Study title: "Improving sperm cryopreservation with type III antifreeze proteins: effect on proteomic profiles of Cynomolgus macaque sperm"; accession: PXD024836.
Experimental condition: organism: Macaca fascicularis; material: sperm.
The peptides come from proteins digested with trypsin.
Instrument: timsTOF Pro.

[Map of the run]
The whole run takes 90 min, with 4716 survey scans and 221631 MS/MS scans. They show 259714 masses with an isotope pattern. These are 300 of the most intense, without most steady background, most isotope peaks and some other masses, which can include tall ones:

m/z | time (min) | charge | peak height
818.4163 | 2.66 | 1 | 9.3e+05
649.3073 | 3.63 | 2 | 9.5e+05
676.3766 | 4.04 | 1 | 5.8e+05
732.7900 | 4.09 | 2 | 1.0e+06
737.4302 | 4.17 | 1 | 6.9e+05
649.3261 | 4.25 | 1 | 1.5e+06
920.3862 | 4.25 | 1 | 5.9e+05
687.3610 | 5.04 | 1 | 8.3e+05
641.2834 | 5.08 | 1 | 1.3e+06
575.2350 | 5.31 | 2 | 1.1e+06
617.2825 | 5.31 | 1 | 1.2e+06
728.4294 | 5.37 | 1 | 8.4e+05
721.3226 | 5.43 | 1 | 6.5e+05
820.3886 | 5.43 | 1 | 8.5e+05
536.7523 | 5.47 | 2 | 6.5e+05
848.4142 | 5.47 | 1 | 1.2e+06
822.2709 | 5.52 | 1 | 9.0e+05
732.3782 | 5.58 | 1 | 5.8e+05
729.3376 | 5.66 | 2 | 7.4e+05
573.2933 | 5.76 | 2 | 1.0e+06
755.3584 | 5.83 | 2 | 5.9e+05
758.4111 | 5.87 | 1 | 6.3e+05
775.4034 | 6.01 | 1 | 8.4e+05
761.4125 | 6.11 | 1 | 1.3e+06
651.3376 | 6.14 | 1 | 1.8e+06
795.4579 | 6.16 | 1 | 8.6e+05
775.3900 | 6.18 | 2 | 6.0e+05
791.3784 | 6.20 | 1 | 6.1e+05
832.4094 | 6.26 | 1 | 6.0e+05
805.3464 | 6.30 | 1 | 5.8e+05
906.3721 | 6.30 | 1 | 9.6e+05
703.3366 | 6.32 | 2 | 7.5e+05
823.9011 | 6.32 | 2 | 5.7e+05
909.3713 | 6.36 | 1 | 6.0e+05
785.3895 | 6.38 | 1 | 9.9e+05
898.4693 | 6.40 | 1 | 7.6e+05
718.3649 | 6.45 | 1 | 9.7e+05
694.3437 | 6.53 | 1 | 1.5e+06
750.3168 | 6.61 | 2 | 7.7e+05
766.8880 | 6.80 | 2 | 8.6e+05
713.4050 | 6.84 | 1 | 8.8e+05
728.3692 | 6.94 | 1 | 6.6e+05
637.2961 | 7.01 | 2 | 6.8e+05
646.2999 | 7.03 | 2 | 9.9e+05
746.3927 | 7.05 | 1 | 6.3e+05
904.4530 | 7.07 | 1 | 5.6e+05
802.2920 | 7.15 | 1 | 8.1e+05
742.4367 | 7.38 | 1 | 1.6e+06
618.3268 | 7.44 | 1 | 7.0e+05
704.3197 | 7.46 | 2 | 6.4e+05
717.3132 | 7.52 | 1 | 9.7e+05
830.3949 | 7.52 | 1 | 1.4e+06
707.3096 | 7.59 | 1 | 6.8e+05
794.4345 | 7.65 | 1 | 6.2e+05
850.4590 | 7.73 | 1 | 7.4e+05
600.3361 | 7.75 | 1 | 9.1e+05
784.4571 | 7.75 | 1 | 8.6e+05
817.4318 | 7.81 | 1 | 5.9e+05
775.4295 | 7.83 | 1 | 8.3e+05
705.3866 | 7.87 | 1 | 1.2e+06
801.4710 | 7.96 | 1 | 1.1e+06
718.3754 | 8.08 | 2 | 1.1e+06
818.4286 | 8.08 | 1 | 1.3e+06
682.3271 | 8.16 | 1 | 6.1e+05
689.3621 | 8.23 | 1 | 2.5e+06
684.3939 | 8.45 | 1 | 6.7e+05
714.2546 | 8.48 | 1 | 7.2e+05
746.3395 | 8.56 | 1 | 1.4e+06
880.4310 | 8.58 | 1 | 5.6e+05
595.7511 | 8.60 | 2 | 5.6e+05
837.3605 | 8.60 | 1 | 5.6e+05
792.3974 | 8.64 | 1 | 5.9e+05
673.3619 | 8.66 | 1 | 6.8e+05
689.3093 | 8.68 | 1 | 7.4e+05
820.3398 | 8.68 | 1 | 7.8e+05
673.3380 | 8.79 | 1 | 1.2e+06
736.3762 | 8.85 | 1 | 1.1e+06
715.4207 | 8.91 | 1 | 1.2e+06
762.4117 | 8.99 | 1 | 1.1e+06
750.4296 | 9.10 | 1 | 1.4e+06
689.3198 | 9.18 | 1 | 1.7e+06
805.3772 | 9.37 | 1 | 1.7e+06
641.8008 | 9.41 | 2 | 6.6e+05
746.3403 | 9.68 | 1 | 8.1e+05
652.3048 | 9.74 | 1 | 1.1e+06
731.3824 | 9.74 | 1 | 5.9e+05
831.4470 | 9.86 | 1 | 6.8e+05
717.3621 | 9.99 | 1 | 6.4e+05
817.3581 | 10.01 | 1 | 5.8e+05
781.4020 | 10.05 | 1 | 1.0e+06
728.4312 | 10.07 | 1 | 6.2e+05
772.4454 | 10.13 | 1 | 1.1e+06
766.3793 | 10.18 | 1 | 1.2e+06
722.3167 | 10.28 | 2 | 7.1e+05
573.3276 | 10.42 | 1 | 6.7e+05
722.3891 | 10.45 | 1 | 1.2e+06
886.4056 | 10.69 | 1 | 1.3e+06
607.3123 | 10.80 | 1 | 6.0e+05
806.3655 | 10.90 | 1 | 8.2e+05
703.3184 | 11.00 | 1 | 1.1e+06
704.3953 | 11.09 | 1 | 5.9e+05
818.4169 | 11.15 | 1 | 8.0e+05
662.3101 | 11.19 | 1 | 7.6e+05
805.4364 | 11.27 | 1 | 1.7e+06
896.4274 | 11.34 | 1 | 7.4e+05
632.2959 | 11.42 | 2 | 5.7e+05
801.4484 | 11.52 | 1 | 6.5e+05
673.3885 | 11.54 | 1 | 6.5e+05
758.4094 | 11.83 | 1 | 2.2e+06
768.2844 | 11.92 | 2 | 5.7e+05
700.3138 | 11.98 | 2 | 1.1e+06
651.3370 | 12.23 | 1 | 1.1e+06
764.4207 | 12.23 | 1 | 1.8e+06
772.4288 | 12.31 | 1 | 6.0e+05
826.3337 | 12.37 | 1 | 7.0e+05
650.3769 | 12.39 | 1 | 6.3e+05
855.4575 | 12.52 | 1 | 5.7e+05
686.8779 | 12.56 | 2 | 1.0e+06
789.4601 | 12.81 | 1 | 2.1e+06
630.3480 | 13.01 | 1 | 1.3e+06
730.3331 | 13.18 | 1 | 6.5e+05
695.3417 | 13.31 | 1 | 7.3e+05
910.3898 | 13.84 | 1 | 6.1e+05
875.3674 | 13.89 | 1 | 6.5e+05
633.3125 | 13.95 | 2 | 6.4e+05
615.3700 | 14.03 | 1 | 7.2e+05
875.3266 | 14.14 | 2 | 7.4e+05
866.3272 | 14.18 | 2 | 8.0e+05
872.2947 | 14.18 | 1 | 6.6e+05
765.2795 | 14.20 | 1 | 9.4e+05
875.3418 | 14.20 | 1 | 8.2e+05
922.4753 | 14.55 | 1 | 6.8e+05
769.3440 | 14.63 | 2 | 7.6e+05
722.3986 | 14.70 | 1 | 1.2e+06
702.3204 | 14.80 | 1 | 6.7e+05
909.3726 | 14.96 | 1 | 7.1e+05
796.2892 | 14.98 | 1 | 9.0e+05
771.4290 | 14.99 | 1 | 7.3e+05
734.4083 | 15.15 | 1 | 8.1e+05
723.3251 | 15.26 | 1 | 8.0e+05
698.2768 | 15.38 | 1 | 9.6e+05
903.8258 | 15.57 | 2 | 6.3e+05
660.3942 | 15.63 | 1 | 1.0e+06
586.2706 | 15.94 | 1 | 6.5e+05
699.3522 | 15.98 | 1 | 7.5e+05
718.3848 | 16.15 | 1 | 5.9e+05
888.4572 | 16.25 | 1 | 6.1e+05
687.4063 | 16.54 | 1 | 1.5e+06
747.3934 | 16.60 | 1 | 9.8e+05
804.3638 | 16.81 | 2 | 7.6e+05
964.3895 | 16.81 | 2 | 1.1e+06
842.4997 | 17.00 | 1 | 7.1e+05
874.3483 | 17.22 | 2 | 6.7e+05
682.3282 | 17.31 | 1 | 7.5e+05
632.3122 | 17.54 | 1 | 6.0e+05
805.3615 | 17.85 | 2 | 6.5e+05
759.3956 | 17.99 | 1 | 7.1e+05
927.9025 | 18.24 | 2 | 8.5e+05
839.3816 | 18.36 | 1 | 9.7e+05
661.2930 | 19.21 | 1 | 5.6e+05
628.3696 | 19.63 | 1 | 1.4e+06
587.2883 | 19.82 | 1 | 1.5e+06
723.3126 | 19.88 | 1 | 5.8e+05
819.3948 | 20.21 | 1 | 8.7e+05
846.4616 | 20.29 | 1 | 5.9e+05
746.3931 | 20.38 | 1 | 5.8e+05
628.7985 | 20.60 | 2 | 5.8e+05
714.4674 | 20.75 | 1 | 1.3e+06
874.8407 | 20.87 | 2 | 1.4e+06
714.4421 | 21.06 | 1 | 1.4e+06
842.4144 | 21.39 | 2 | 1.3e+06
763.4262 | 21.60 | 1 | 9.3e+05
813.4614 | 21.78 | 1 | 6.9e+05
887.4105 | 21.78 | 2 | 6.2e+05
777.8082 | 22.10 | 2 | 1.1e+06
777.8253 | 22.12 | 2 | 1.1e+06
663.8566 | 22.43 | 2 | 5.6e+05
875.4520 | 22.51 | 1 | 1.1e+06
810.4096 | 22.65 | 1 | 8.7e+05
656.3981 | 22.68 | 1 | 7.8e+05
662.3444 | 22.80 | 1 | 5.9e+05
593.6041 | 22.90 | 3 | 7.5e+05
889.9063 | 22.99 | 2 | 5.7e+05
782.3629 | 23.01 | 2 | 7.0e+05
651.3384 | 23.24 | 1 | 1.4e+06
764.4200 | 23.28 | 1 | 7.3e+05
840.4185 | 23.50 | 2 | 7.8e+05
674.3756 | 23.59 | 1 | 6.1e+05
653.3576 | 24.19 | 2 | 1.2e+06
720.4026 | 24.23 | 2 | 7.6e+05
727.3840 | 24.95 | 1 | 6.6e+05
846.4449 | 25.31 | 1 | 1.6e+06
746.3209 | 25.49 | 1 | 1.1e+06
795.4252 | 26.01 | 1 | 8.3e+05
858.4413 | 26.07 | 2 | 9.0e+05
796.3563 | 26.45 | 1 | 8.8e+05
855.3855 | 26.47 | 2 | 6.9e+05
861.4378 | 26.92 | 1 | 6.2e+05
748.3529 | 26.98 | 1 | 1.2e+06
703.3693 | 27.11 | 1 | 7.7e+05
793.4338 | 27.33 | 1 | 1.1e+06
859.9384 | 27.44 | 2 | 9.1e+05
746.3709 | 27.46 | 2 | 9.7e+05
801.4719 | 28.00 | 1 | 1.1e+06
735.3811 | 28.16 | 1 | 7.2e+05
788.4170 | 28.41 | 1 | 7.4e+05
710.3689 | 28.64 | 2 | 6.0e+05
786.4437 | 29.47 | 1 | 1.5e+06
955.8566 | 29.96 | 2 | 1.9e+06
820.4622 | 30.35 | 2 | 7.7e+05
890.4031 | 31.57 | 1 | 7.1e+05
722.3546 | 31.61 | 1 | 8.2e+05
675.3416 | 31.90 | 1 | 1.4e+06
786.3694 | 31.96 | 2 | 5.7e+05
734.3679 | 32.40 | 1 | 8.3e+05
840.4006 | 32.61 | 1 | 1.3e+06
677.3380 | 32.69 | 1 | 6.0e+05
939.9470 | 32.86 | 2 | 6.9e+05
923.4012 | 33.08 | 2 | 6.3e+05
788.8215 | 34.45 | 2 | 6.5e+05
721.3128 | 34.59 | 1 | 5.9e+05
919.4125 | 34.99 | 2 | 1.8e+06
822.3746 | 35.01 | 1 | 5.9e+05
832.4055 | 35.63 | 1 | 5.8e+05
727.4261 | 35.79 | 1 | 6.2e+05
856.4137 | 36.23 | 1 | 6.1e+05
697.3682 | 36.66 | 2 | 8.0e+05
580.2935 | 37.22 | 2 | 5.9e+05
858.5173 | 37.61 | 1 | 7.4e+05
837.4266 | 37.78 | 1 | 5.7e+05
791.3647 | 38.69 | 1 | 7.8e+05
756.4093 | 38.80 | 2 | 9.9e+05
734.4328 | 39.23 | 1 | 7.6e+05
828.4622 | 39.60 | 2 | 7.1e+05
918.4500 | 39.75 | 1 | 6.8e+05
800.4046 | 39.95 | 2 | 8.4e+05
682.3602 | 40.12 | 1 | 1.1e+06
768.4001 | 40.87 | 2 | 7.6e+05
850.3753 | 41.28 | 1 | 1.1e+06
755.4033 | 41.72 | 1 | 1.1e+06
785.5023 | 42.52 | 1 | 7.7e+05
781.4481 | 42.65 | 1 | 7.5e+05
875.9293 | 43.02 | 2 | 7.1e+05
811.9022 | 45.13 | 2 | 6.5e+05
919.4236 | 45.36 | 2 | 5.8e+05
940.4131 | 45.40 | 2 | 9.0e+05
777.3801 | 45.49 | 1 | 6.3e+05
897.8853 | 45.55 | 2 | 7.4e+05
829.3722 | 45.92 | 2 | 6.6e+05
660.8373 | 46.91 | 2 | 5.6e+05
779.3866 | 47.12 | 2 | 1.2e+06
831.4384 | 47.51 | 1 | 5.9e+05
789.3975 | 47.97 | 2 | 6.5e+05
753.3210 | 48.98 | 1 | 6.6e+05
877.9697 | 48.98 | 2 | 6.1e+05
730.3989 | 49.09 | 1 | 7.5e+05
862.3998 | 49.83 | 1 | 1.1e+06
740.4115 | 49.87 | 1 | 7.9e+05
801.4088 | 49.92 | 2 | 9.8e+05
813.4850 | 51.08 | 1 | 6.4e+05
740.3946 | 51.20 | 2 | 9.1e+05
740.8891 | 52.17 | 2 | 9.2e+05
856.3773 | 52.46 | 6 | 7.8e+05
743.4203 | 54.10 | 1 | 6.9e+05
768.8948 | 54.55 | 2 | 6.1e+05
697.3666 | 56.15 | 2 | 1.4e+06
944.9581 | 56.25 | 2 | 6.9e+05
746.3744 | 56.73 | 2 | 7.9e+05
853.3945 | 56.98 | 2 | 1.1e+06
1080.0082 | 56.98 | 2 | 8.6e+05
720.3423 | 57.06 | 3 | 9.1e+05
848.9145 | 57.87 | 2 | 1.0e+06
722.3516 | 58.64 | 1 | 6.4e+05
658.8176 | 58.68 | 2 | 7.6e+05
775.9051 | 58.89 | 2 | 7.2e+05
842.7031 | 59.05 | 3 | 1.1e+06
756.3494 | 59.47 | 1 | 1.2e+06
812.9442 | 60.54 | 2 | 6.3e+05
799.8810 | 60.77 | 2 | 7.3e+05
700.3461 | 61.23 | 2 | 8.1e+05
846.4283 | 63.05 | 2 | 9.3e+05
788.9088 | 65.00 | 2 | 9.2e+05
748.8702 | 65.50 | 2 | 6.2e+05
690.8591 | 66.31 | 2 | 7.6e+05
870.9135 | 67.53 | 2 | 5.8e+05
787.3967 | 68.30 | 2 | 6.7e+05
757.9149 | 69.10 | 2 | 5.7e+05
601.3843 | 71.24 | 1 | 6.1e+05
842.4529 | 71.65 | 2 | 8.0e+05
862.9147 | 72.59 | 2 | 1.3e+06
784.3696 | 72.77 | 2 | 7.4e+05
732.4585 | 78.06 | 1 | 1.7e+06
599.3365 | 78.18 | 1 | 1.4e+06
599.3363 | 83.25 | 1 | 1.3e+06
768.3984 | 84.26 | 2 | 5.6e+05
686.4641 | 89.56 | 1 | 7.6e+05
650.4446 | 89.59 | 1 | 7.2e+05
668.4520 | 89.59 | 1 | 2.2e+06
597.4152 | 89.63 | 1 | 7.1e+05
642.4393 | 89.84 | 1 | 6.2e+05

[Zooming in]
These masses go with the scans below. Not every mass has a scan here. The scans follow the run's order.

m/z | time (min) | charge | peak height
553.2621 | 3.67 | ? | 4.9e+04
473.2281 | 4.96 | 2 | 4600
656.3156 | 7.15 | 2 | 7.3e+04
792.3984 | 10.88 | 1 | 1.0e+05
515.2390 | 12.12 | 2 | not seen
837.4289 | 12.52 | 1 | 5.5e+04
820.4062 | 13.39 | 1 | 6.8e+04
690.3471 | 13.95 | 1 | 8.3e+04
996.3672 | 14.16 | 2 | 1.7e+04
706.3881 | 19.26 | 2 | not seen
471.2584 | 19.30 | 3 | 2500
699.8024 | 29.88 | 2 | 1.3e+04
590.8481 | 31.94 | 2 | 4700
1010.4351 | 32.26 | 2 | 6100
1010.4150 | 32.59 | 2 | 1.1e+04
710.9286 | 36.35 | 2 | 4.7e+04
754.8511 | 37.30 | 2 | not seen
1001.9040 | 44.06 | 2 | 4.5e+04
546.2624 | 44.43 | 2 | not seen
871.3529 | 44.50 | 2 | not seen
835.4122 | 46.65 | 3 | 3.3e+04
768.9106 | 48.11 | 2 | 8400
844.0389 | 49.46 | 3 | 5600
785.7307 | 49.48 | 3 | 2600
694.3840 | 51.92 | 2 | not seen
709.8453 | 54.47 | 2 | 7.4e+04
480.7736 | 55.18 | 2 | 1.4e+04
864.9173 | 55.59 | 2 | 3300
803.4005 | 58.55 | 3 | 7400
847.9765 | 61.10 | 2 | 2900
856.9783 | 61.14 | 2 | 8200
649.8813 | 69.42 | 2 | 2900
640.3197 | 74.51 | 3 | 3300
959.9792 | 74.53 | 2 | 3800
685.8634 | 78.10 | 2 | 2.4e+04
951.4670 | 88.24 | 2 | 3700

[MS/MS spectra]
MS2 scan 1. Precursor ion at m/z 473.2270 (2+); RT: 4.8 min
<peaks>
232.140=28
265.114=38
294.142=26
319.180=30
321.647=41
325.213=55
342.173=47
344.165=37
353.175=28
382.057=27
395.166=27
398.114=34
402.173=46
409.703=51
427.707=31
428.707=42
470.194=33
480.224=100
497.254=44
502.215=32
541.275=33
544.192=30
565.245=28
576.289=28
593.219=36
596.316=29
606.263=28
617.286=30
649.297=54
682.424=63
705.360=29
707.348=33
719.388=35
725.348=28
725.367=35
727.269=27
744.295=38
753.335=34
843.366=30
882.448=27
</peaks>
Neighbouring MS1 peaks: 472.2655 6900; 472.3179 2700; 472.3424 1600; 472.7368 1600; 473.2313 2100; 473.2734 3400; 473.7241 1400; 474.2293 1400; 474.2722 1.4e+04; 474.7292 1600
Peptide: GYEVAHGGR
Assignment confidence: 0.98
Peak assignments: 232.140 y(2)+ | 497.254 y(5)+ | 596.316 y(6)+ | 725.367 y(7)+ | 480.224 y(5)-NH3+ | 707.348 y(7)-H2O+ | 753.335 b(8)-H2O+

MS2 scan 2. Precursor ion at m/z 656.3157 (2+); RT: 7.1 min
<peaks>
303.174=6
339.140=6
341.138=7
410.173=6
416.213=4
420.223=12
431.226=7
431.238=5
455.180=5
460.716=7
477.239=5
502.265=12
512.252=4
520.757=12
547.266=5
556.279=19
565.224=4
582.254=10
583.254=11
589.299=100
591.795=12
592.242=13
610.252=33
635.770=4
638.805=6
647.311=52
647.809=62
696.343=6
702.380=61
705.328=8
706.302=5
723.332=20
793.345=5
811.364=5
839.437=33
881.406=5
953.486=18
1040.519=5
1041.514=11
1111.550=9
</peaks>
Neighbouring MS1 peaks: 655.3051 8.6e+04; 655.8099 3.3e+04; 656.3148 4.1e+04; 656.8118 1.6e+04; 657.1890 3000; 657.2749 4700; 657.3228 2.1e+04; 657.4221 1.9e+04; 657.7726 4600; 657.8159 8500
Peptide: EAASNHISAGAQR
Assignment confidence: 0.99
Peak assignments: 303.174 y(2)+ | 431.238 y(4)+ | 502.265 y(5)+ | 589.299 y(6)+ | 702.380 y(7)+ | 839.437 y(8)+ | 420.223 y(8)++ | 953.486 y(9)+ | 477.239 y(9)++ | 1040.519 y(10)+ | 520.757 y(10)++ | 1111.550 y(11)+ | 556.279 y(11)++ | 591.795 y(12)++ | 610.252 b(6)+ | 723.332 b(7)+ | 881.406 b(9)+ | 512.252 y(10)-NH3++ | 547.266 y(11)-H2O++ | 341.138 b(4)-H2O+ | 455.180 b(5)-H2O+ | 592.242 b(6)-H2O+ | 705.328 b(7)-H2O+ | 706.302 b(7)-NH3+ | 793.345 b(8)-NH3+ | 460.716 b(10)-H2O++ | 582.254 a(6)+ | 647.311 p-H2O++ | 647.809 p-NH3++ | 339.140 int(SNH) | 410.173 int(ASNH)

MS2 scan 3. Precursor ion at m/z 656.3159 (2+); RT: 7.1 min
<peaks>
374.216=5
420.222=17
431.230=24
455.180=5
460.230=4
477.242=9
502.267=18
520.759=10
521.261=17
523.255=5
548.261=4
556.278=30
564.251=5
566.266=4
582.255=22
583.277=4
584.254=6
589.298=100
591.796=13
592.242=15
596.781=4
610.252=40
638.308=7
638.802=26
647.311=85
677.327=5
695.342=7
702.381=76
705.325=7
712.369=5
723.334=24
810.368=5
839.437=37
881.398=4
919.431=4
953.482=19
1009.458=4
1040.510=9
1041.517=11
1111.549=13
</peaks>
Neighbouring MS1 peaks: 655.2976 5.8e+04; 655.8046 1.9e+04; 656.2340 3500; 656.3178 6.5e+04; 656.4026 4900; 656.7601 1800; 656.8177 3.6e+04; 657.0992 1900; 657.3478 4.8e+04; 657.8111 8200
Same precursor as scan 2 and at about the same time. Shared peaks include scan 2's y(8)++, y(9)+, y(9)++, y(10)+, y(10)++, y(11)+, y(11)++ and y(12)++.
Peptide: EAASNHISAGAQR
Assignment confidence: 0.99
Peak assignments: 431.230 y(4)+ | 502.267 y(5)+ | 589.298 y(6)+ | 702.381 y(7)+ | 839.437 y(8)+ | 420.222 y(8)++ | 953.482 y(9)+ | 477.242 y(9)++ | 1040.510 y(10)+ | 520.759 y(10)++ | 1111.549 y(11)+ | 556.278 y(11)++ | 591.796 y(12)++ | 610.252 b(6)+ | 723.334 b(7)+ | 810.368 b(8)+ | 881.398 b(9)+ | 1009.458 b(11)+ | 583.277 y(12)-NH3++ | 455.180 b(5)-H2O+ | 592.242 b(6)-H2O+ | 705.325 b(7)-H2O+ | 582.255 a(6)+ | 695.342 a(7)+ | 647.311 p-H2O++ | 1041.517 y(10)+ isotope

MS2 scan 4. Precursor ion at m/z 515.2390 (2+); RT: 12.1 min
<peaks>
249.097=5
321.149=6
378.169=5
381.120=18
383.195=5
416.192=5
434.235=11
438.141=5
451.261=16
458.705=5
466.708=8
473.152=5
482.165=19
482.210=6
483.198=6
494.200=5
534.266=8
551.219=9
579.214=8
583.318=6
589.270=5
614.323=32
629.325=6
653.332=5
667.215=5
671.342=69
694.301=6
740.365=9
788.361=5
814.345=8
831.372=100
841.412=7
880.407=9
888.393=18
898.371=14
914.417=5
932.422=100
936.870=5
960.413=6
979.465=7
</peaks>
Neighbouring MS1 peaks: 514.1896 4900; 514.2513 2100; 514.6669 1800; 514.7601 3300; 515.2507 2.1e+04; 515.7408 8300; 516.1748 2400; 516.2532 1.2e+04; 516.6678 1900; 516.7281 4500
Peptide: PTC(+57.02)GYLYR
Assignment confidence: 0.99
Peak assignments: 451.261 y(3)+ | 614.323 y(4)+ | 671.342 y(5)+ | 831.372 y(6)+ | 416.192 y(6)++ | 932.422 y(7)+ | 466.708 y(7)++ | 579.214 b(5)+ | 321.149 y(2)-NH3+ | 434.235 y(3)-NH3+ | 814.345 y(6)-NH3+ | 914.417 y(7)-H2O+ | 551.219 a(5)+ | 381.120 int(C(+57.02)GY) | 482.165 int(TC(+57.02)GY) | 494.200 int(C(+57.02)GYL)

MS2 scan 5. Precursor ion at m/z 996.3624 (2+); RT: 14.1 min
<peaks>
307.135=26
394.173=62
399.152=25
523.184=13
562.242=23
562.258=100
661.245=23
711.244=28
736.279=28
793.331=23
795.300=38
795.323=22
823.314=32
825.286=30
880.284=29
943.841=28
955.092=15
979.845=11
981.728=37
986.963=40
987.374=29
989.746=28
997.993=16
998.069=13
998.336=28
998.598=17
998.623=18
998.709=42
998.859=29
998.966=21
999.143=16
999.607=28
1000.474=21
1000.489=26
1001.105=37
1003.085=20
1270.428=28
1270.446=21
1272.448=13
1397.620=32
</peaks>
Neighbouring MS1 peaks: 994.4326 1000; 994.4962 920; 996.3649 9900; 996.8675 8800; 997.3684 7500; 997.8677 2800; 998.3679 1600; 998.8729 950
Peptide: C(+57.02)PPN(-17.03)AHYESC(+57.02)AC(+57.02)PASC(+57.02)K
Assignment confidence: 0.35
Peak assignments: 307.135 y(2)+ | 394.173 y(3)+ | 562.258 y(5)+ | 793.331 y(7)+ | 523.184 b(5)+ | 823.314 b(7)+ | 1270.446 b(11)+ | 795.323 a(7)+ | 987.374 p-H2O++

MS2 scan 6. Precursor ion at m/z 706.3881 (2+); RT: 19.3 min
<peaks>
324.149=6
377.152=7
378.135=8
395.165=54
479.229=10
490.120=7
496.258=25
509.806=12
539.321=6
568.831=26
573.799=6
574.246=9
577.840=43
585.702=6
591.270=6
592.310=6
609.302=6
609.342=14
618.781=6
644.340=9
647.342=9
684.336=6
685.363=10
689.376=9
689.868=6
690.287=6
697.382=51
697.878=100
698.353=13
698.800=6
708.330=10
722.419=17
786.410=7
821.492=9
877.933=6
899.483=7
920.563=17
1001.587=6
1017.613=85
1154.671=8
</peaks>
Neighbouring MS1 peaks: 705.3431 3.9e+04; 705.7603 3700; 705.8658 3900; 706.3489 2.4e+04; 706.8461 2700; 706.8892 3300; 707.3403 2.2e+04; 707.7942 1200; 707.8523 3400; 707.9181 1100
Peptide: QEHPVVLLPSHR
Assignment confidence: 0.99
Peak assignments: 496.258 y(4)+ | 609.342 y(5)+ | 722.419 y(6)+ | 821.492 y(7)+ | 920.563 y(8)+ | 1017.613 y(9)+ | 1154.671 y(10)+ | 577.840 y(10)++ | 395.165 b(3)+ | 479.229 y(4)-NH3+ | 592.310 y(5)-NH3+ | 568.831 y(10)-H2O++ | 377.152 b(3)-H2O+ | 378.135 b(3)-NH3+ | 786.410 b(7)-NH3+ | 899.483 b(8)-NH3+ | 697.382 p-H2O++ | 697.878 p-NH3++

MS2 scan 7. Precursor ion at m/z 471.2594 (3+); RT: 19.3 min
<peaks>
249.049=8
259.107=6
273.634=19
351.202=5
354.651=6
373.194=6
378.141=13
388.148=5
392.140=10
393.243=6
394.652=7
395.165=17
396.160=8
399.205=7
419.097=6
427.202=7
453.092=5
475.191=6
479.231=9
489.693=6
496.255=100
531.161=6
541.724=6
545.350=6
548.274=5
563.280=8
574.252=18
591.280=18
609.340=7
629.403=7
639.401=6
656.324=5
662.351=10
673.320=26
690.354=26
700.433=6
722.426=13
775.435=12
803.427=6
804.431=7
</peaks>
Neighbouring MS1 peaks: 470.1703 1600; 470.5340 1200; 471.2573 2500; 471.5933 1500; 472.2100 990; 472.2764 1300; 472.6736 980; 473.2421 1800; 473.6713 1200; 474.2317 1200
The same neutral mass as scan 6, in a different charge state and at about the same time. Shared peaks include scan 6's b(3)+, y(4)+, y(5)+ and y(6)+.
Peptide: QEHPVVLLPSHR
Assignment confidence: 0.99
Peak assignments: 399.205 y(3)+ | 496.255 y(4)+ | 609.340 y(5)+ | 722.426 y(6)+ | 395.165 b(3)+ | 591.280 b(5)+ | 690.354 b(6)+ | 803.427 b(7)+ | 479.231 y(4)-NH3+ | 378.141 b(3)-NH3+ | 475.191 b(4)-NH3+ | 574.252 b(5)-NH3+ | 673.320 b(6)-NH3+ | 662.351 a(6)+ | 775.435 a(7)+

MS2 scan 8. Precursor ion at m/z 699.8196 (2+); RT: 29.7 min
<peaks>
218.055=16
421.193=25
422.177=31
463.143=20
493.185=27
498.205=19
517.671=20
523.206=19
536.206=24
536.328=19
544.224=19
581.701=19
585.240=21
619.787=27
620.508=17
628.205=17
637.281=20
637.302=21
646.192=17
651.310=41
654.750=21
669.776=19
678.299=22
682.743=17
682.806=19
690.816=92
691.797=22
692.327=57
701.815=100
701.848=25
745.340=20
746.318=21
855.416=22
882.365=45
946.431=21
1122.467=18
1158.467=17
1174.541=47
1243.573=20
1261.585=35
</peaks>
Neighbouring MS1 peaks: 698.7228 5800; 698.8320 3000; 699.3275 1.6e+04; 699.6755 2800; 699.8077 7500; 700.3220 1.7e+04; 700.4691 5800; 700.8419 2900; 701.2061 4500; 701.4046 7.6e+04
Peptide: HSTQSLFEYMR
Assignment confidence: 0.90
Peak assignments: 745.340 y(5)+ | 1174.541 y(9)+ | 1261.585 y(10)+ | 421.193 y(6)-NH3++ | 1243.573 y(10)-H2O+ | 637.302 b(6)-NH3+ | 690.816 p-H2O++

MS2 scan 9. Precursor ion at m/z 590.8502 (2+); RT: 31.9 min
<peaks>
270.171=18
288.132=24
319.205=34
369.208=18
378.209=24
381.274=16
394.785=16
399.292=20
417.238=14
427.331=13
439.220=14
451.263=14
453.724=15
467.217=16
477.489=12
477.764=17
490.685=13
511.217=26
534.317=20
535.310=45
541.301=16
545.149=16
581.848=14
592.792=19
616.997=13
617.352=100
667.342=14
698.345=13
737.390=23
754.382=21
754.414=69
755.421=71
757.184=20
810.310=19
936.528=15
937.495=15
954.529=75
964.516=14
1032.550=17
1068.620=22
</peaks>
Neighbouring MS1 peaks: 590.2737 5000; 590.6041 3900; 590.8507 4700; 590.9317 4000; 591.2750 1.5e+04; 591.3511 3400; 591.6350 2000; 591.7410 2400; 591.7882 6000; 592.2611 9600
Peptide: LISLHTVELR
Assignment confidence: 0.99
Peak assignments: 417.238 y(3)+ | 617.352 y(5)+ | 754.414 y(6)+ | 954.529 y(8)+ | 477.764 y(8)++ | 534.317 y(9)++ | 737.390 y(6)-NH3+ | 936.528 y(8)-H2O+ | 937.495 y(8)-NH3+ | 581.848 p-H2O++ | 451.263 int(ISLH) | 467.217 int(HTVE)

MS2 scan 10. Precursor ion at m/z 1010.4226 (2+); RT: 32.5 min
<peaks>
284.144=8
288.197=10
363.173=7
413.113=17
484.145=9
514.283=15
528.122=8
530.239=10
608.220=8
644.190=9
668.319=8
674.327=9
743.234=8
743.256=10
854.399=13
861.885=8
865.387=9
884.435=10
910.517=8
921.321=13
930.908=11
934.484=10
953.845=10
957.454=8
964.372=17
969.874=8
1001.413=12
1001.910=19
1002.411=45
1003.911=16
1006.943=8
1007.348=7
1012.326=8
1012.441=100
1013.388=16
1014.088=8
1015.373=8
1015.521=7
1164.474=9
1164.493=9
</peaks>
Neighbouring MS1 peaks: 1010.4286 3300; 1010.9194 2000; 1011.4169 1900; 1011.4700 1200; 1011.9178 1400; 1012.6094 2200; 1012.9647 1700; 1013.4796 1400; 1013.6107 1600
Peptide: C(+57.02)HDC(+57.02)AVINDFNC(+57.02)PEIR
Assignment confidence: 0.90
Peak assignments: 288.197 y(2)+ | 674.327 y(5)+ | 1164.493 y(9)+ | 861.885 y(14)++ | 644.190 b(5)+ | 743.256 b(6)+ | 608.220 b(10)-NH3++ | 1001.413 p-H2O++ | 1001.910 p-NH3++

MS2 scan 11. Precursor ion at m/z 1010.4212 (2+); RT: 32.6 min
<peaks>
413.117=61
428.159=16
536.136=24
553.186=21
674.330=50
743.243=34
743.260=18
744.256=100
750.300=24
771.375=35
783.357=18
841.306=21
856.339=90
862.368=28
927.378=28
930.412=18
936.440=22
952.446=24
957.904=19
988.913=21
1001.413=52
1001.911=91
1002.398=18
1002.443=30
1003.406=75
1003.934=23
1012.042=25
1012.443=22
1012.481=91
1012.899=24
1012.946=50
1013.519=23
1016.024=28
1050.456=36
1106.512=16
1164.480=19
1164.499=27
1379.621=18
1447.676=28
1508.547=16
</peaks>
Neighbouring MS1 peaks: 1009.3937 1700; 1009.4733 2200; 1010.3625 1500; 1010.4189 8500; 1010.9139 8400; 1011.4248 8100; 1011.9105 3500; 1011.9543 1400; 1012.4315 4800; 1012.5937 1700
Same precursor as scan 10 and at about the same time. The peaks in common include scan 10's b(6)+, y(5)+ and y(9)+.
Peptide: C(+57.02)HDC(+57.02)AVINDFNC(+57.02)PEIR
Assignment confidence: 0.90
Peak assignments: 674.330 y(5)+ | 1050.456 y(8)+ | 1164.499 y(9)+ | 1447.676 y(12)+ | 930.412 y(15)++ | 413.117 b(3)+ | 743.260 b(6)+ | 856.339 b(7)+ | 1001.413 p-H2O++ | 1001.911 p-NH3++

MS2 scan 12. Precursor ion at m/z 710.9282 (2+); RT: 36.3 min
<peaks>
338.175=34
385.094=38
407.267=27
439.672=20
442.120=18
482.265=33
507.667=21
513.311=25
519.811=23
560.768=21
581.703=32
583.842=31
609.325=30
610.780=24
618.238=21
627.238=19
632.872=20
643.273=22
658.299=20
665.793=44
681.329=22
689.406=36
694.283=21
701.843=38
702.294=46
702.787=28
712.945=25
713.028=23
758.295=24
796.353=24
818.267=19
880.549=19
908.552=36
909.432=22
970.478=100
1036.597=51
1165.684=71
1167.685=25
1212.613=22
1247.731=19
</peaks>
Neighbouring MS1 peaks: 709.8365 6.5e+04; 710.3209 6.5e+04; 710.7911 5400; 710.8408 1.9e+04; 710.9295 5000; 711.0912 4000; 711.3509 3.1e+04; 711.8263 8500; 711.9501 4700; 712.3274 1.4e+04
Peptide: VRPELTLVQPLR
Assignment confidence: 0.90
Peak assignments: 513.311 y(4)+ | 1165.684 y(10)+ | 482.265 b(4)+ | 908.552 b(8)+ | 1036.597 b(9)+ | 880.549 a(8)+

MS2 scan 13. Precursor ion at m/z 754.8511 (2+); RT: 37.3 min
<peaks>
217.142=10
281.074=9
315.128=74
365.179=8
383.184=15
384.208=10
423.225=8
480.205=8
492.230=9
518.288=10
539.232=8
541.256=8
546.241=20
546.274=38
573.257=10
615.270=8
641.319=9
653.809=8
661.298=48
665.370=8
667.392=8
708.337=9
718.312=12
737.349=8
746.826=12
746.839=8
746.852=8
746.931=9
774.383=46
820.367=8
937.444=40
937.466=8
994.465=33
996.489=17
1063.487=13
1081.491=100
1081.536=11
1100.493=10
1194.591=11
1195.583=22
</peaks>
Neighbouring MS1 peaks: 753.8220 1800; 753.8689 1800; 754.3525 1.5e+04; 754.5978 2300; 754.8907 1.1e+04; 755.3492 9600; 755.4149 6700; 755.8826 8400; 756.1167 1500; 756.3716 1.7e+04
Peptide: GQEISGYIDYAHR
Assignment confidence: 0.99
Peak assignments: 546.274 y(4)+ | 661.298 y(5)+ | 774.383 y(6)+ | 937.444 y(7)+ | 994.465 y(8)+ | 1081.491 y(9)+ | 541.256 y(9)++ | 1194.591 y(10)+ | 315.128 b(3)+ | 1063.487 y(9)-H2O+ | 653.809 y(11)-NH3++

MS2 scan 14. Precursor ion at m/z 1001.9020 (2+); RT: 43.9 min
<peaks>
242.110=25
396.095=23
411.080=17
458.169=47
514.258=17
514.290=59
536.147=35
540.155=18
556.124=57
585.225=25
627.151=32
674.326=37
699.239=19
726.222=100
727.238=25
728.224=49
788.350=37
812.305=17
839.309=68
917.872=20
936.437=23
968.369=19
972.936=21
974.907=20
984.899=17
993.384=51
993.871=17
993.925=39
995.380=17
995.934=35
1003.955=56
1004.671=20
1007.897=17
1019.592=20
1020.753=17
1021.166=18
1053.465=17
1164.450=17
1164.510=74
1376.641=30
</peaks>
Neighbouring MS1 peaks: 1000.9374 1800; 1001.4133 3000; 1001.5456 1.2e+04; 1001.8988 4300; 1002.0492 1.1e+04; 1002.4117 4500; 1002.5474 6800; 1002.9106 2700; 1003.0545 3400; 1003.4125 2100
Peptide: C(+39.99)HDC(+57.02)AVINDFNC(+57.02)PEIR
Assignment confidence: 0.40
Peak assignments: 514.290 y(4)+ | 674.326 y(5)+ | 788.350 y(6)+ | 1164.510 y(9)+ | 1376.641 y(11)+ | 396.095 b(3)+ | 556.124 b(4)+ | 627.151 b(5)+ | 726.222 b(6)+ | 839.309 b(7)+ | 993.384 p-NH3++

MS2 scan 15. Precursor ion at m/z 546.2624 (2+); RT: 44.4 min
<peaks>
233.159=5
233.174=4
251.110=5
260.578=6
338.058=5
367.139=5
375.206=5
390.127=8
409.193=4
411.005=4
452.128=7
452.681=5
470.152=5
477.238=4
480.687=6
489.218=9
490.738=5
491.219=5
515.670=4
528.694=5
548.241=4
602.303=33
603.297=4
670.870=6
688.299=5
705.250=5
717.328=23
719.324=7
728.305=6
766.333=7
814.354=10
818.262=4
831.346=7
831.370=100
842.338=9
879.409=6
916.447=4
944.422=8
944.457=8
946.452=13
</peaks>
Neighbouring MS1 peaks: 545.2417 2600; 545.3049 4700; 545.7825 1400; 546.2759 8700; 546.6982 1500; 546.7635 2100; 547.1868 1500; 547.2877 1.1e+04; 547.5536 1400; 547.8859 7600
Peptide: FINDLC(+57.02)GPR
Assignment confidence: 0.99
Peak assignments: 489.218 y(4)+ | 602.303 y(5)+ | 717.328 y(6)+ | 831.370 y(7)+ | 944.457 y(8)+ | 814.354 y(7)-NH3+ | 233.159 a(2)+

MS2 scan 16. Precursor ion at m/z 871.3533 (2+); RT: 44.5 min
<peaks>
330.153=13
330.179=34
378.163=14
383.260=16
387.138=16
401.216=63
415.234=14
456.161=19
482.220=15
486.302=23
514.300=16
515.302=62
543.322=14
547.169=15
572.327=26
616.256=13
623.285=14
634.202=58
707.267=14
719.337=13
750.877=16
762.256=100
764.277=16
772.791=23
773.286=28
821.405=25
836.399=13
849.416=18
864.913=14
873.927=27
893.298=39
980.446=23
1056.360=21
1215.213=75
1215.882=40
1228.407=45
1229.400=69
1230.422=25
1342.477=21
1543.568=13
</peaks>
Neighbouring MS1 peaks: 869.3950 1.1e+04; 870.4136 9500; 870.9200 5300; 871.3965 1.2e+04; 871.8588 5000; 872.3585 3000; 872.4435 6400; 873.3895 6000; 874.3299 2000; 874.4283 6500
Peptide: VVMALGDYMGASC(+57.02)HAC(+57.02)
Assignment confidence: 0.99
Peak assignments: 387.138 y(3)+ | 547.169 y(4)+ | 634.202 y(5)+ | 762.256 y(7)+ | 893.298 y(8)+ | 1056.360 y(9)+ | 1228.407 y(11)+ | 1543.568 y(14)+ | 330.179 b(3)+ | 401.216 b(4)+ | 514.300 b(5)+ | 849.416 b(8)+ | 980.446 b(9)+ | 486.302 a(5)+ | 415.234 int(VMAL) | 456.161 int(ASC(+57.02)H)

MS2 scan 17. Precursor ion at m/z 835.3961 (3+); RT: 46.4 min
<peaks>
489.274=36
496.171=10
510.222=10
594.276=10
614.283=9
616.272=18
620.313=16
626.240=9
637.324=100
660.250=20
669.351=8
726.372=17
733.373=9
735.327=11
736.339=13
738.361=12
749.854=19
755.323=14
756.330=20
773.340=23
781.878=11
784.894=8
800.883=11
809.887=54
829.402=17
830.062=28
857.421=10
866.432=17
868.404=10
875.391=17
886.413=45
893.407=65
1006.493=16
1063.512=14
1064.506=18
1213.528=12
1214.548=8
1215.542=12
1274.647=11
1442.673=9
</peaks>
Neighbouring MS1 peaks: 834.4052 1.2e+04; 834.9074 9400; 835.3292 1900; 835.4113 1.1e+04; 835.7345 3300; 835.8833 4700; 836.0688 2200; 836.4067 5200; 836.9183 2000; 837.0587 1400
Peptide: GGSSGGEGALIGSGGSPLGLGTDMGGSIR
Assignment confidence: 0.90
Peak assignments: 489.274 y(5)+ | 620.313 y(6)+ | 893.407 y(9)+ | 1006.493 y(10)+ | 1063.512 y(11)+ | 637.324 y(13)++ | 809.887 y(18)++ | 866.432 y(19)++ | 660.250 b(9)+ | 773.340 b(10)+ | 886.413 b(11)+ | 875.391 y(9)-H2O+ | 800.883 y(18)-H2O++ | 857.421 y(19)-H2O++ | 755.323 b(10)-H2O+ | 868.404 b(11)-H2O+ | 1213.528 b(16)-H2O+ | 829.402 p-H2O+++

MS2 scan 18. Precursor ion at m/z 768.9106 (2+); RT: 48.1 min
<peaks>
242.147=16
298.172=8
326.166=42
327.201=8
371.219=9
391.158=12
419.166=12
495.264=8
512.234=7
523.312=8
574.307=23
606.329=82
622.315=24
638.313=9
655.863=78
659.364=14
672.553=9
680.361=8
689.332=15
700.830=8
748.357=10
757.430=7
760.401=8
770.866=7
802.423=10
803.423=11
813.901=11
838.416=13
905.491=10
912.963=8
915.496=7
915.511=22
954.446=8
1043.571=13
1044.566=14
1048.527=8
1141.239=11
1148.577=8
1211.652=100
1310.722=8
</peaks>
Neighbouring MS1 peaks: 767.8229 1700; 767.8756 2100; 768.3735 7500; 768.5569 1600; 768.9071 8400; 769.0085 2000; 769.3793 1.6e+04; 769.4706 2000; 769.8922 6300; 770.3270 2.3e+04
Peptide: PEVPAQLLDAEGAVK
Assignment confidence: 0.90
Peak assignments: 574.307 y(6)+ | 689.332 y(7)+ | 802.423 y(8)+ | 915.511 y(9)+ | 1043.571 y(10)+ | 1211.652 y(12)+ | 606.329 y(12)++ | 1310.722 y(13)+ | 655.863 y(13)++ | 326.166 b(3)+ | 622.315 b(6)+ | 298.172 a(3)+ | 760.401 p-NH3++ | 242.147 int(QL) | 1044.566 y(10)+ isotope

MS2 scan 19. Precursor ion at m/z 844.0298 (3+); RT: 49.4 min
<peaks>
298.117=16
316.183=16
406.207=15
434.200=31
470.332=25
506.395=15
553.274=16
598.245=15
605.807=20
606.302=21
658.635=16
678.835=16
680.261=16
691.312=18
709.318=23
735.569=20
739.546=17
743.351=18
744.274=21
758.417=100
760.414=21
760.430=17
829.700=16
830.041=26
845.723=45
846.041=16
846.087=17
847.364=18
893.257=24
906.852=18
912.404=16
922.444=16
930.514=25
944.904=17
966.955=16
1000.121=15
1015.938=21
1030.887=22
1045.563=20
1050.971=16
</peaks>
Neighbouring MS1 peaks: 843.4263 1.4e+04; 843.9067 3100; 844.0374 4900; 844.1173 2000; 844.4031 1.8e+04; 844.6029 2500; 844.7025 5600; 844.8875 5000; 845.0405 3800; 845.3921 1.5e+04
Peptide: YNGVFQEC(+57.02)C(+57.02)QAEDK(+43.01)GAC(+57.02)LLPK
Assignment confidence: 0.25
Peak assignments: 470.332 y(4)+ | 758.417 y(7)+ | 434.200 b(4)+ | 709.318 b(6)+ | 1030.887 b(17)++ | 691.312 b(6)-H2O+ | 906.852 b(15)-NH3++ | 406.207 a(4)+

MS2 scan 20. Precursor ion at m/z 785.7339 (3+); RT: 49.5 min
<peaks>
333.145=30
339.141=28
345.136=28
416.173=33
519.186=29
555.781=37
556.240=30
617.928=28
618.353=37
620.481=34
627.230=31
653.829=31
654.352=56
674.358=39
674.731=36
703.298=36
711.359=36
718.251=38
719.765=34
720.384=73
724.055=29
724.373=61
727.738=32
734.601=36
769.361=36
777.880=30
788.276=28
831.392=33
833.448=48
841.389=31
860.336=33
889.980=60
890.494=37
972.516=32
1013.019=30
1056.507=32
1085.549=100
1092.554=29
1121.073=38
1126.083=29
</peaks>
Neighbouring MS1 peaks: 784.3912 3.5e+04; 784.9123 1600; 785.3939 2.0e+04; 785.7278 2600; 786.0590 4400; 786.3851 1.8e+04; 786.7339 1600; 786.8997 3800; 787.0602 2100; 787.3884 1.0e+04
Peptide: NAFEDLNISLKPEEHQMLVK
Assignment confidence: 0.90
Peak assignments: 618.353 y(5)+ | 555.781 y(9)++ | 833.448 y(14)++ | 889.980 y(15)++ | 1085.549 y(18)++ | 1121.073 y(19)++ | 333.145 b(3)+ | 1092.554 y(9)-H2O+ | 711.359 y(12)-NH3++

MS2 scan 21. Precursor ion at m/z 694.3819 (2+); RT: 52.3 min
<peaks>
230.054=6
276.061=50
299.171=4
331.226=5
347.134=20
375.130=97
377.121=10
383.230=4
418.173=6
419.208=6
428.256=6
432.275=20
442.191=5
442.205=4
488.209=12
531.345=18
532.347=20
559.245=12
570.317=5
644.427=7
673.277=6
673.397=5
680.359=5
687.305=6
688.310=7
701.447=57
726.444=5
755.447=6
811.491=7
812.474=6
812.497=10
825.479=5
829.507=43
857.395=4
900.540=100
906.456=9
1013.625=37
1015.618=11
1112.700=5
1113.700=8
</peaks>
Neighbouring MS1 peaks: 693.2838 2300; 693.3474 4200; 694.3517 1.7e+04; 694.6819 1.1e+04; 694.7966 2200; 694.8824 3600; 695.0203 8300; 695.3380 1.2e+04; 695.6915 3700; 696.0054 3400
Peptide: C(+57.02)DVIAQGIVTALK
Assignment confidence: 0.99
Peak assignments: 331.226 y(3)+ | 432.275 y(4)+ | 531.345 y(5)+ | 644.427 y(6)+ | 701.447 y(7)+ | 829.507 y(8)+ | 900.540 y(9)+ | 1013.625 y(10)+ | 1112.700 y(11)+ | 276.061 b(2)+ | 375.130 b(3)+ | 488.209 b(4)+ | 559.245 b(5)+ | 687.305 b(6)+ | 811.491 y(8)-H2O+ | 812.474 y(8)-NH3+ | 347.134 a(3)+

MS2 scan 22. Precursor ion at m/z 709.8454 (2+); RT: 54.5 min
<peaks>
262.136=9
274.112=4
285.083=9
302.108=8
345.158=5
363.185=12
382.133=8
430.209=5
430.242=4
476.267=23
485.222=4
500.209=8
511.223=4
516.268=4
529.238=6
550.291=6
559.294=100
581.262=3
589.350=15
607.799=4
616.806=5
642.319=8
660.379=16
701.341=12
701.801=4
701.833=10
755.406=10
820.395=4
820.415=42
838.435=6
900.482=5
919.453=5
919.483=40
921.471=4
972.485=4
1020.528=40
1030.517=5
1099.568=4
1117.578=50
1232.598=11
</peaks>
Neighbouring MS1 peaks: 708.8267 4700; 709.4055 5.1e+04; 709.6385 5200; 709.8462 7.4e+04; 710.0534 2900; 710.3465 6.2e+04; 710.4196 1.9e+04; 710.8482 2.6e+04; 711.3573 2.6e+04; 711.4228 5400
Peptide: WDPTVC(+57.02)ALLTDK
Assignment confidence: 0.99
Peak assignments: 262.136 y(2)+ | 363.185 y(3)+ | 476.267 y(4)+ | 589.350 y(5)+ | 660.379 y(6)+ | 820.415 y(7)+ | 919.483 y(8)+ | 1020.528 y(9)+ | 1117.578 y(10)+ | 559.294 y(10)++ | 1232.598 y(11)+ | 616.806 y(11)++ | 302.108 b(2)+ | 500.209 b(4)+ | 1099.568 y(10)-H2O+ | 550.291 y(10)-H2O++ | 607.799 y(11)-H2O++ | 581.262 b(5)-H2O+ | 274.112 a(2)+ | 345.158 int(C(+57.02)AL) | 529.238 int(PTVC(+57.02)A) | 642.319 int(PTVC(+57.02)AL)

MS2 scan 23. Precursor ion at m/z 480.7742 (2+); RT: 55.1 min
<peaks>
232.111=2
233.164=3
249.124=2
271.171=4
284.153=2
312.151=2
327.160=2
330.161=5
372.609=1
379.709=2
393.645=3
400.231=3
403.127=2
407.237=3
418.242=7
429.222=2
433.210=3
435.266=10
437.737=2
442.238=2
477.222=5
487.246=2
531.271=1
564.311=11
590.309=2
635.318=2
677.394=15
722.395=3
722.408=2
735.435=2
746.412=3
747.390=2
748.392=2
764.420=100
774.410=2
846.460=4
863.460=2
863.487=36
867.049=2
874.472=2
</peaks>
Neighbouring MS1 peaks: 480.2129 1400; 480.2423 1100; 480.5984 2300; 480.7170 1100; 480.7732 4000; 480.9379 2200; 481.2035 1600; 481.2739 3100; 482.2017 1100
Peptide: PVSIEFIR
Assignment confidence: 0.99
Peak assignments: 435.266 y(3)+ | 564.311 y(4)+ | 677.394 y(5)+ | 764.420 y(6)+ | 863.487 y(7)+ | 271.171 y(2)-NH3+ | 418.242 y(3)-NH3+ | 746.412 y(6)-H2O+ | 747.390 y(6)-NH3+ | 846.460 y(7)-NH3+ | 312.151 int(SIE-H2O) | 330.161 int(SIE)

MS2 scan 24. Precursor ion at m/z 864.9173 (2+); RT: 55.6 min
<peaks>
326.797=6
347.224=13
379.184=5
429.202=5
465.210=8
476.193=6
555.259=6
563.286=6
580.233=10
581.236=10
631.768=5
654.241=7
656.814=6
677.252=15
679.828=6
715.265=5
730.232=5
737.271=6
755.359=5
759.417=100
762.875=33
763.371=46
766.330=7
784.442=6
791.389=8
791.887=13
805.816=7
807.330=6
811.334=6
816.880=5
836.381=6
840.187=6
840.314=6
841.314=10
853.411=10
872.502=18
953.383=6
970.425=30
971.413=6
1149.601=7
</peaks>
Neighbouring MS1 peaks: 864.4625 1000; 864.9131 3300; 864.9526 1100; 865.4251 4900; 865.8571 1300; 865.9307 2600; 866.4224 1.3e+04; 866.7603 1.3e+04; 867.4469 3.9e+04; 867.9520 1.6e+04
Peptide: FGPYDNYIPVSELSK
Assignment confidence: 0.99
Peak assignments: 347.224 y(3)+ | 759.417 y(7)+ | 872.502 y(8)+ | 1149.601 y(10)+ | 762.875 y(13)++ | 791.389 y(14)++ | 465.210 b(4)+ | 580.233 b(5)+ | 970.425 b(8)+ | 677.252 b(6)-NH3+ | 840.314 b(7)-NH3+ | 953.383 b(8)-NH3+ | 766.330 int(PYDNYI) | 763.371 y(13)++ isotope | 791.887 y(14)++ isotope

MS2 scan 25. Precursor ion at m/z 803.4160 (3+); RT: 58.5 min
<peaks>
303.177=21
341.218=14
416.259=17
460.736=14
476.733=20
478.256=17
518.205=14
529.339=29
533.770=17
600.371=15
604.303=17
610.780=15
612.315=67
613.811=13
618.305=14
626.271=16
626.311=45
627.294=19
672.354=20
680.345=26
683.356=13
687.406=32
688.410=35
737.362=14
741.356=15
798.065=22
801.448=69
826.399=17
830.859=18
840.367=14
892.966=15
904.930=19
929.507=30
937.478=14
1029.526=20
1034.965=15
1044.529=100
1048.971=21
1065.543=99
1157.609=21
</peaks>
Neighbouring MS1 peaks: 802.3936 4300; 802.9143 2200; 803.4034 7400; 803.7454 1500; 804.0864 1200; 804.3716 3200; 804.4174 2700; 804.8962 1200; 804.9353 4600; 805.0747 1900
Peptide: ILNAHMGSLQWIDQNSALLQR
Assignment confidence: 0.99
Peak assignments: 303.177 y(2)+ | 416.259 y(3)+ | 529.339 y(4)+ | 600.371 y(5)+ | 687.406 y(6)+ | 801.448 y(7)+ | 929.507 y(8)+ | 1044.529 y(9)+ | 1157.609 y(10)+ | 672.354 y(11)++ | 341.218 b(3)+ | 680.345 b(6)+ | 737.362 b(7)+ | 937.478 b(9)+ | 1065.543 b(10)+ | 626.311 b(11)++ | 904.930 b(16)++ | 460.736 b(9)-NH3++

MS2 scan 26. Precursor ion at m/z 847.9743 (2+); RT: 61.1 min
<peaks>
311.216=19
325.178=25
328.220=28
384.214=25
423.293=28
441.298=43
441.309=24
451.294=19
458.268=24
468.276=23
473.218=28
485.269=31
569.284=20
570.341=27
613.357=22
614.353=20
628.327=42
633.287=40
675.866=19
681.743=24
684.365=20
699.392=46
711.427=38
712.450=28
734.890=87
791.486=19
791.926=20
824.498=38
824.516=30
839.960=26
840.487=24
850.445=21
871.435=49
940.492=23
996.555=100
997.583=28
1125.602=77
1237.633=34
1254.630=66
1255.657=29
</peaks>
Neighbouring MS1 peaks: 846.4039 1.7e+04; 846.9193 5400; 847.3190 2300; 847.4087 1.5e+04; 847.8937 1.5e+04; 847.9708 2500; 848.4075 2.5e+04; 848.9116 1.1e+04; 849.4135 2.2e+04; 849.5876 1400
Peptide: IITLEEGDIILTGT(-18.01)PK
Assignment confidence: 0.70
Alternatives: IITLEEGDIILT(-18.01)GTPK, 0.15
Too few site-determining ions to place the modification firmly.
Peak assignments for the leading candidate: 384.214 y(4)+ | 485.269 y(5)+ | 711.427 y(7)+ | 824.516 y(8)+ | 996.555 y(10)+ | 1125.602 y(11)+ | 1254.630 y(12)+ | 684.365 y(13)++ | 734.890 y(14)++ | 328.220 b(3)+ | 441.309 b(4)+ | 570.341 b(5)+ | 699.392 b(6)+ | 871.435 b(8)+ | 1237.633 y(12)-NH3+ | 675.866 y(13)-NH3++ | 423.293 b(4)-H2O+ | 473.218 int(TLEE)

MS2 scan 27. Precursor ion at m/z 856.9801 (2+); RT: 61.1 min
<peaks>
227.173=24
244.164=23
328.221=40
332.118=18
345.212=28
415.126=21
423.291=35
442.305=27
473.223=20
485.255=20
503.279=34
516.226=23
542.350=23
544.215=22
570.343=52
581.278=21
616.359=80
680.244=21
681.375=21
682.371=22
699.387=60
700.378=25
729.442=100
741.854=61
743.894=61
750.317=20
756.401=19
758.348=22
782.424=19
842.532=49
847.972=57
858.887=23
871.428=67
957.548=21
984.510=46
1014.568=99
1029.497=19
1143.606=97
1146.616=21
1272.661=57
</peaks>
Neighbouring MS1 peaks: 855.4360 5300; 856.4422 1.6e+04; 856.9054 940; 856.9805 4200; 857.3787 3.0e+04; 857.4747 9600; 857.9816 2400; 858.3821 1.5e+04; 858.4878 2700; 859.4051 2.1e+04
Peptide: IITLEEGDIILTGTPK
Assignment confidence: 0.95
Peak assignments: 244.164 y(2)+ | 345.212 y(3)+ | 503.279 y(5)+ | 616.359 y(6)+ | 729.442 y(7)+ | 842.532 y(8)+ | 957.548 y(9)+ | 1014.568 y(10)+ | 1143.606 y(11)+ | 1272.661 y(12)+ | 743.894 y(14)++ | 227.173 b(2)+ | 328.221 b(3)+ | 570.343 b(5)+ | 699.387 b(6)+ | 756.401 b(7)+ | 871.428 b(8)+ | 984.510 b(9)+ | 423.291 b(4)-H2O+ | 681.375 b(6)-H2O+ | 542.350 a(5)+ | 847.972 p-H2O++

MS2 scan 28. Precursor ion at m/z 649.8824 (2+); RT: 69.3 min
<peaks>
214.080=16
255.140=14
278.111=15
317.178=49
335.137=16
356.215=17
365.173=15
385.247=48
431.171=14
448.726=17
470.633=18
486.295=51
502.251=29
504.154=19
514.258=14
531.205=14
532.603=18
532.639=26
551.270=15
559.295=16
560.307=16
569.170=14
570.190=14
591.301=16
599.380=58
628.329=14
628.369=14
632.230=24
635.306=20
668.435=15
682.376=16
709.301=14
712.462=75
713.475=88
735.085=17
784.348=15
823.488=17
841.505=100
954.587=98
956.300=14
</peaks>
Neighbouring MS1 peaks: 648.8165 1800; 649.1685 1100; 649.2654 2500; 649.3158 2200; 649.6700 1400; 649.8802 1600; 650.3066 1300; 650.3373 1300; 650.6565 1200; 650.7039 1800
Peptide: SSGILEILTPLR
Assignment confidence: 0.90
Peak assignments: 385.247 y(3)+ | 486.295 y(4)+ | 599.380 y(5)+ | 712.462 y(6)+ | 841.505 y(7)+ | 954.587 y(8)+ | 823.488 y(7)-H2O+ | 214.080 b(3)-H2O+ | 356.215 int(ILE)

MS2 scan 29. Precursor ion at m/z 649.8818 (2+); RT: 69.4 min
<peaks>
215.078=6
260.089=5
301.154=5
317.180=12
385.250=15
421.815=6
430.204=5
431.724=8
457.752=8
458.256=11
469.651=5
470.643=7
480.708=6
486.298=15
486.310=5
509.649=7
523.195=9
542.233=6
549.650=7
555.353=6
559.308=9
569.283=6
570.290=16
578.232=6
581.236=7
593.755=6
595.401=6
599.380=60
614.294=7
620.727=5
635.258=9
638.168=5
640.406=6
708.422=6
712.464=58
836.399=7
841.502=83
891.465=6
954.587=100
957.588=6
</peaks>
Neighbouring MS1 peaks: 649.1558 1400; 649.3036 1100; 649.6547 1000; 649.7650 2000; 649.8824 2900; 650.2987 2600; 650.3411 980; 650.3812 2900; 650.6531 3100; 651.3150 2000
Same precursor as scan 28 and at about the same time. Recurring here: scan 28's y(3)+, y(4)+, y(5)+, y(6)+, y(7)+ and y(8)+.
Peptide: SSGILEILTPLR
Assignment confidence: 0.99
Peak assignments: 385.250 y(3)+ | 486.298 y(4)+ | 599.380 y(5)+ | 712.464 y(6)+ | 841.502 y(7)+ | 954.587 y(8)+ | 458.256 b(5)+ | 569.283 b(6)-H2O+

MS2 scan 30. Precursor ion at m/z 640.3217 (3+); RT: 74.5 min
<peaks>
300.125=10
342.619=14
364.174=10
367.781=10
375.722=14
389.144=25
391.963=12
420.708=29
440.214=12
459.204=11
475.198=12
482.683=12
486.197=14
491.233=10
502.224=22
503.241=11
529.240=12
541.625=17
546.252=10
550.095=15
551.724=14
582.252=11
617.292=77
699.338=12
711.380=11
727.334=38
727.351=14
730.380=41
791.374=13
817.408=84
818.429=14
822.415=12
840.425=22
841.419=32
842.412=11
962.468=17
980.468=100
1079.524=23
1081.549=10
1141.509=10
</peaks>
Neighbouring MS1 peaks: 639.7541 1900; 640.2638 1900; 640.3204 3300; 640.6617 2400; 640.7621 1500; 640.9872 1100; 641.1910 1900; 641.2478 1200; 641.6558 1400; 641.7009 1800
Peptide: C(+57.02)DILPQLVYSLAEQNR
Assignment confidence: 0.99
Peak assignments: 546.252 y(4)+ | 617.292 y(5)+ | 730.380 y(6)+ | 817.408 y(7)+ | 980.468 y(8)+ | 1079.524 y(9)+ | 389.144 b(3)+ | 502.224 b(4)+ | 727.351 b(6)+ | 840.425 b(7)+ | 529.240 y(4)-NH3+ | 962.468 y(8)-H2O+ | 822.415 b(7)-H2O+ | 699.338 a(6)+

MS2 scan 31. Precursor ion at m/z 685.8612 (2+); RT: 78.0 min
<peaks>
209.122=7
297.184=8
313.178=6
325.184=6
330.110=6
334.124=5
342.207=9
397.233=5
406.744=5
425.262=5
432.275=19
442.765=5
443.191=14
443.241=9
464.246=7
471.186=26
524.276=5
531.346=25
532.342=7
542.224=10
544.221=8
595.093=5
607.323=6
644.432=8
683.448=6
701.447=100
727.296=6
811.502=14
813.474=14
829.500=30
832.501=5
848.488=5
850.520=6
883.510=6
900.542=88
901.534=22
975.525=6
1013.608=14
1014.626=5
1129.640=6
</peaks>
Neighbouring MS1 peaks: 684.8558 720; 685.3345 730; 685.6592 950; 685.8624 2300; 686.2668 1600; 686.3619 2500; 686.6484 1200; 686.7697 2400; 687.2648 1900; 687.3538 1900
Compared with scan 21, the neutral mass is about 17.04 Da lighter. Shared peaks include that scan's y(4)+, y(5)+, y(6)+, y(7)+, y(8)+, y(9)+ and y(10)+.
Peptide: C(+39.99)DVIAQGIVTALK
Assignment confidence: 0.70
Peak assignments: 432.275 y(4)+ | 531.346 y(5)+ | 644.432 y(6)+ | 701.447 y(7)+ | 829.500 y(8)+ | 900.542 y(9)+ | 1013.608 y(10)+ | 471.186 b(4)+ | 542.224 b(5)+ | 727.296 b(7)+ | 683.448 y(7)-H2O+ | 811.502 y(8)-H2O+ | 406.744 y(8)-NH3++ | 883.510 y(9)-NH3+ | 330.110 a(3)+ | 443.191 a(4)+

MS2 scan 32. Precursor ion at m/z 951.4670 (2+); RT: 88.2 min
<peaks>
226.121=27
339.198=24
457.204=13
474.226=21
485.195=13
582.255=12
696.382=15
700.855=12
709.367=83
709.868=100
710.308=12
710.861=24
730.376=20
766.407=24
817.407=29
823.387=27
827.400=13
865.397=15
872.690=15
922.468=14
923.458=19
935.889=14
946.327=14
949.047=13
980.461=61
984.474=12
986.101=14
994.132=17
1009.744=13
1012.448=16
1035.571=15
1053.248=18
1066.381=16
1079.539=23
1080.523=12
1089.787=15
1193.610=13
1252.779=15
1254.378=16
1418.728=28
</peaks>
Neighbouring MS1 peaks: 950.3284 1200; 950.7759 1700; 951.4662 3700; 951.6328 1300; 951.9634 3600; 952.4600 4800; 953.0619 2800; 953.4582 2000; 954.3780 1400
Peptide: C(+39.99)DILPQLVYSLAEQNR
Assignment confidence: 0.35
Peak assignments: 730.376 y(6)+ | 817.407 y(7)+ | 980.461 y(8)+ | 1079.539 y(9)+ | 709.367 y(12)++ | 485.195 b(4)+ | 582.255 b(5)+ | 710.308 b(6)+ | 823.387 b(7)+ | 922.468 b(8)+ | 700.855 y(12)-NH3++ | 457.204 a(4)+ | 339.198 int(LPQ) | 709.868 y(12)++ isotope

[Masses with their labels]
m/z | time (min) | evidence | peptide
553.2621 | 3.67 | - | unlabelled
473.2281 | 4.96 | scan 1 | GYEVAHGGR
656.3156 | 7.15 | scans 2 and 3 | EAASNHISAGAQR
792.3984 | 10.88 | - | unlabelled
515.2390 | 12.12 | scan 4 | PTC(+57.02)GYLYR
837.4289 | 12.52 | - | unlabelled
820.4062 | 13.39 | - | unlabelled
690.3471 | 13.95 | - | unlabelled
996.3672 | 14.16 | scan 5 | C(+57.02)PPN(-17.03)AHYESC(+57.02)AC(+57.02)PASC(+57.02)K (only a guess)
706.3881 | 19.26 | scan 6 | QEHPVVLLPSHR
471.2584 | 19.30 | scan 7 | QEHPVVLLPSHR
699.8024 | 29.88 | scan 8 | HSTQSLFEYMR
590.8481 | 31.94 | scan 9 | LISLHTVELR
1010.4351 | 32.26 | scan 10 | C(+57.02)HDC(+57.02)AVINDFNC(+57.02)PEIR
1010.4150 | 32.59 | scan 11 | C(+57.02)HDC(+57.02)AVINDFNC(+57.02)PEIR
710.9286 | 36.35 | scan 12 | VRPELTLVQPLR
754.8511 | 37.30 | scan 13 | GQEISGYIDYAHR
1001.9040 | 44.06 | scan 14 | C(+39.99)HDC(+57.02)AVINDFNC(+57.02)PEIR (only a guess)
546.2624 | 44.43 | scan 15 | FINDLC(+57.02)GPR
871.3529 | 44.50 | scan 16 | VVMALGDYMGASC(+57.02)HAC(+57.02)
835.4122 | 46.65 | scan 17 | GGSSGGEGALIGSGGSPLGLGTDMGGSIR
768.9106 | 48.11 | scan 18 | PEVPAQLLDAEGAVK
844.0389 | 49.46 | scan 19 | YNGVFQEC(+57.02)C(+57.02)QAEDK(+43.01)GAC(+57.02)LLPK (only a guess)
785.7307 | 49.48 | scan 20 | NAFEDLNISLKPEEHQMLVK
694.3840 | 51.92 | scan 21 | C(+57.02)DVIAQGIVTALK
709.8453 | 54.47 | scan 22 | WDPTVC(+57.02)ALLTDK
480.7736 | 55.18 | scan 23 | PVSIEFIR
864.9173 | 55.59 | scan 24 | FGPYDNYIPVSELSK
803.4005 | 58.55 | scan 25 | ILNAHMGSLQWIDQNSALLQR
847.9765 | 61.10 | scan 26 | IITLEEGDIILTGT(-18.01)PK (site uncertain)
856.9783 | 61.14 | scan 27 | IITLEEGDIILTGTPK
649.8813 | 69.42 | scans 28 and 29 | SSGILEILTPLR
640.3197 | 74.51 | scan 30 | C(+57.02)DILPQLVYSLAEQNR
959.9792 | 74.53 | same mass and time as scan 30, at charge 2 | C(+57.02)DILPQLVYSLAEQNR
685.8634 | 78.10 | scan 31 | C(+39.99)DVIAQGIVTALK (uncertain)
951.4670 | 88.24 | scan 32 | C(+39.99)DILPQLVYSLAEQNR (only a guess)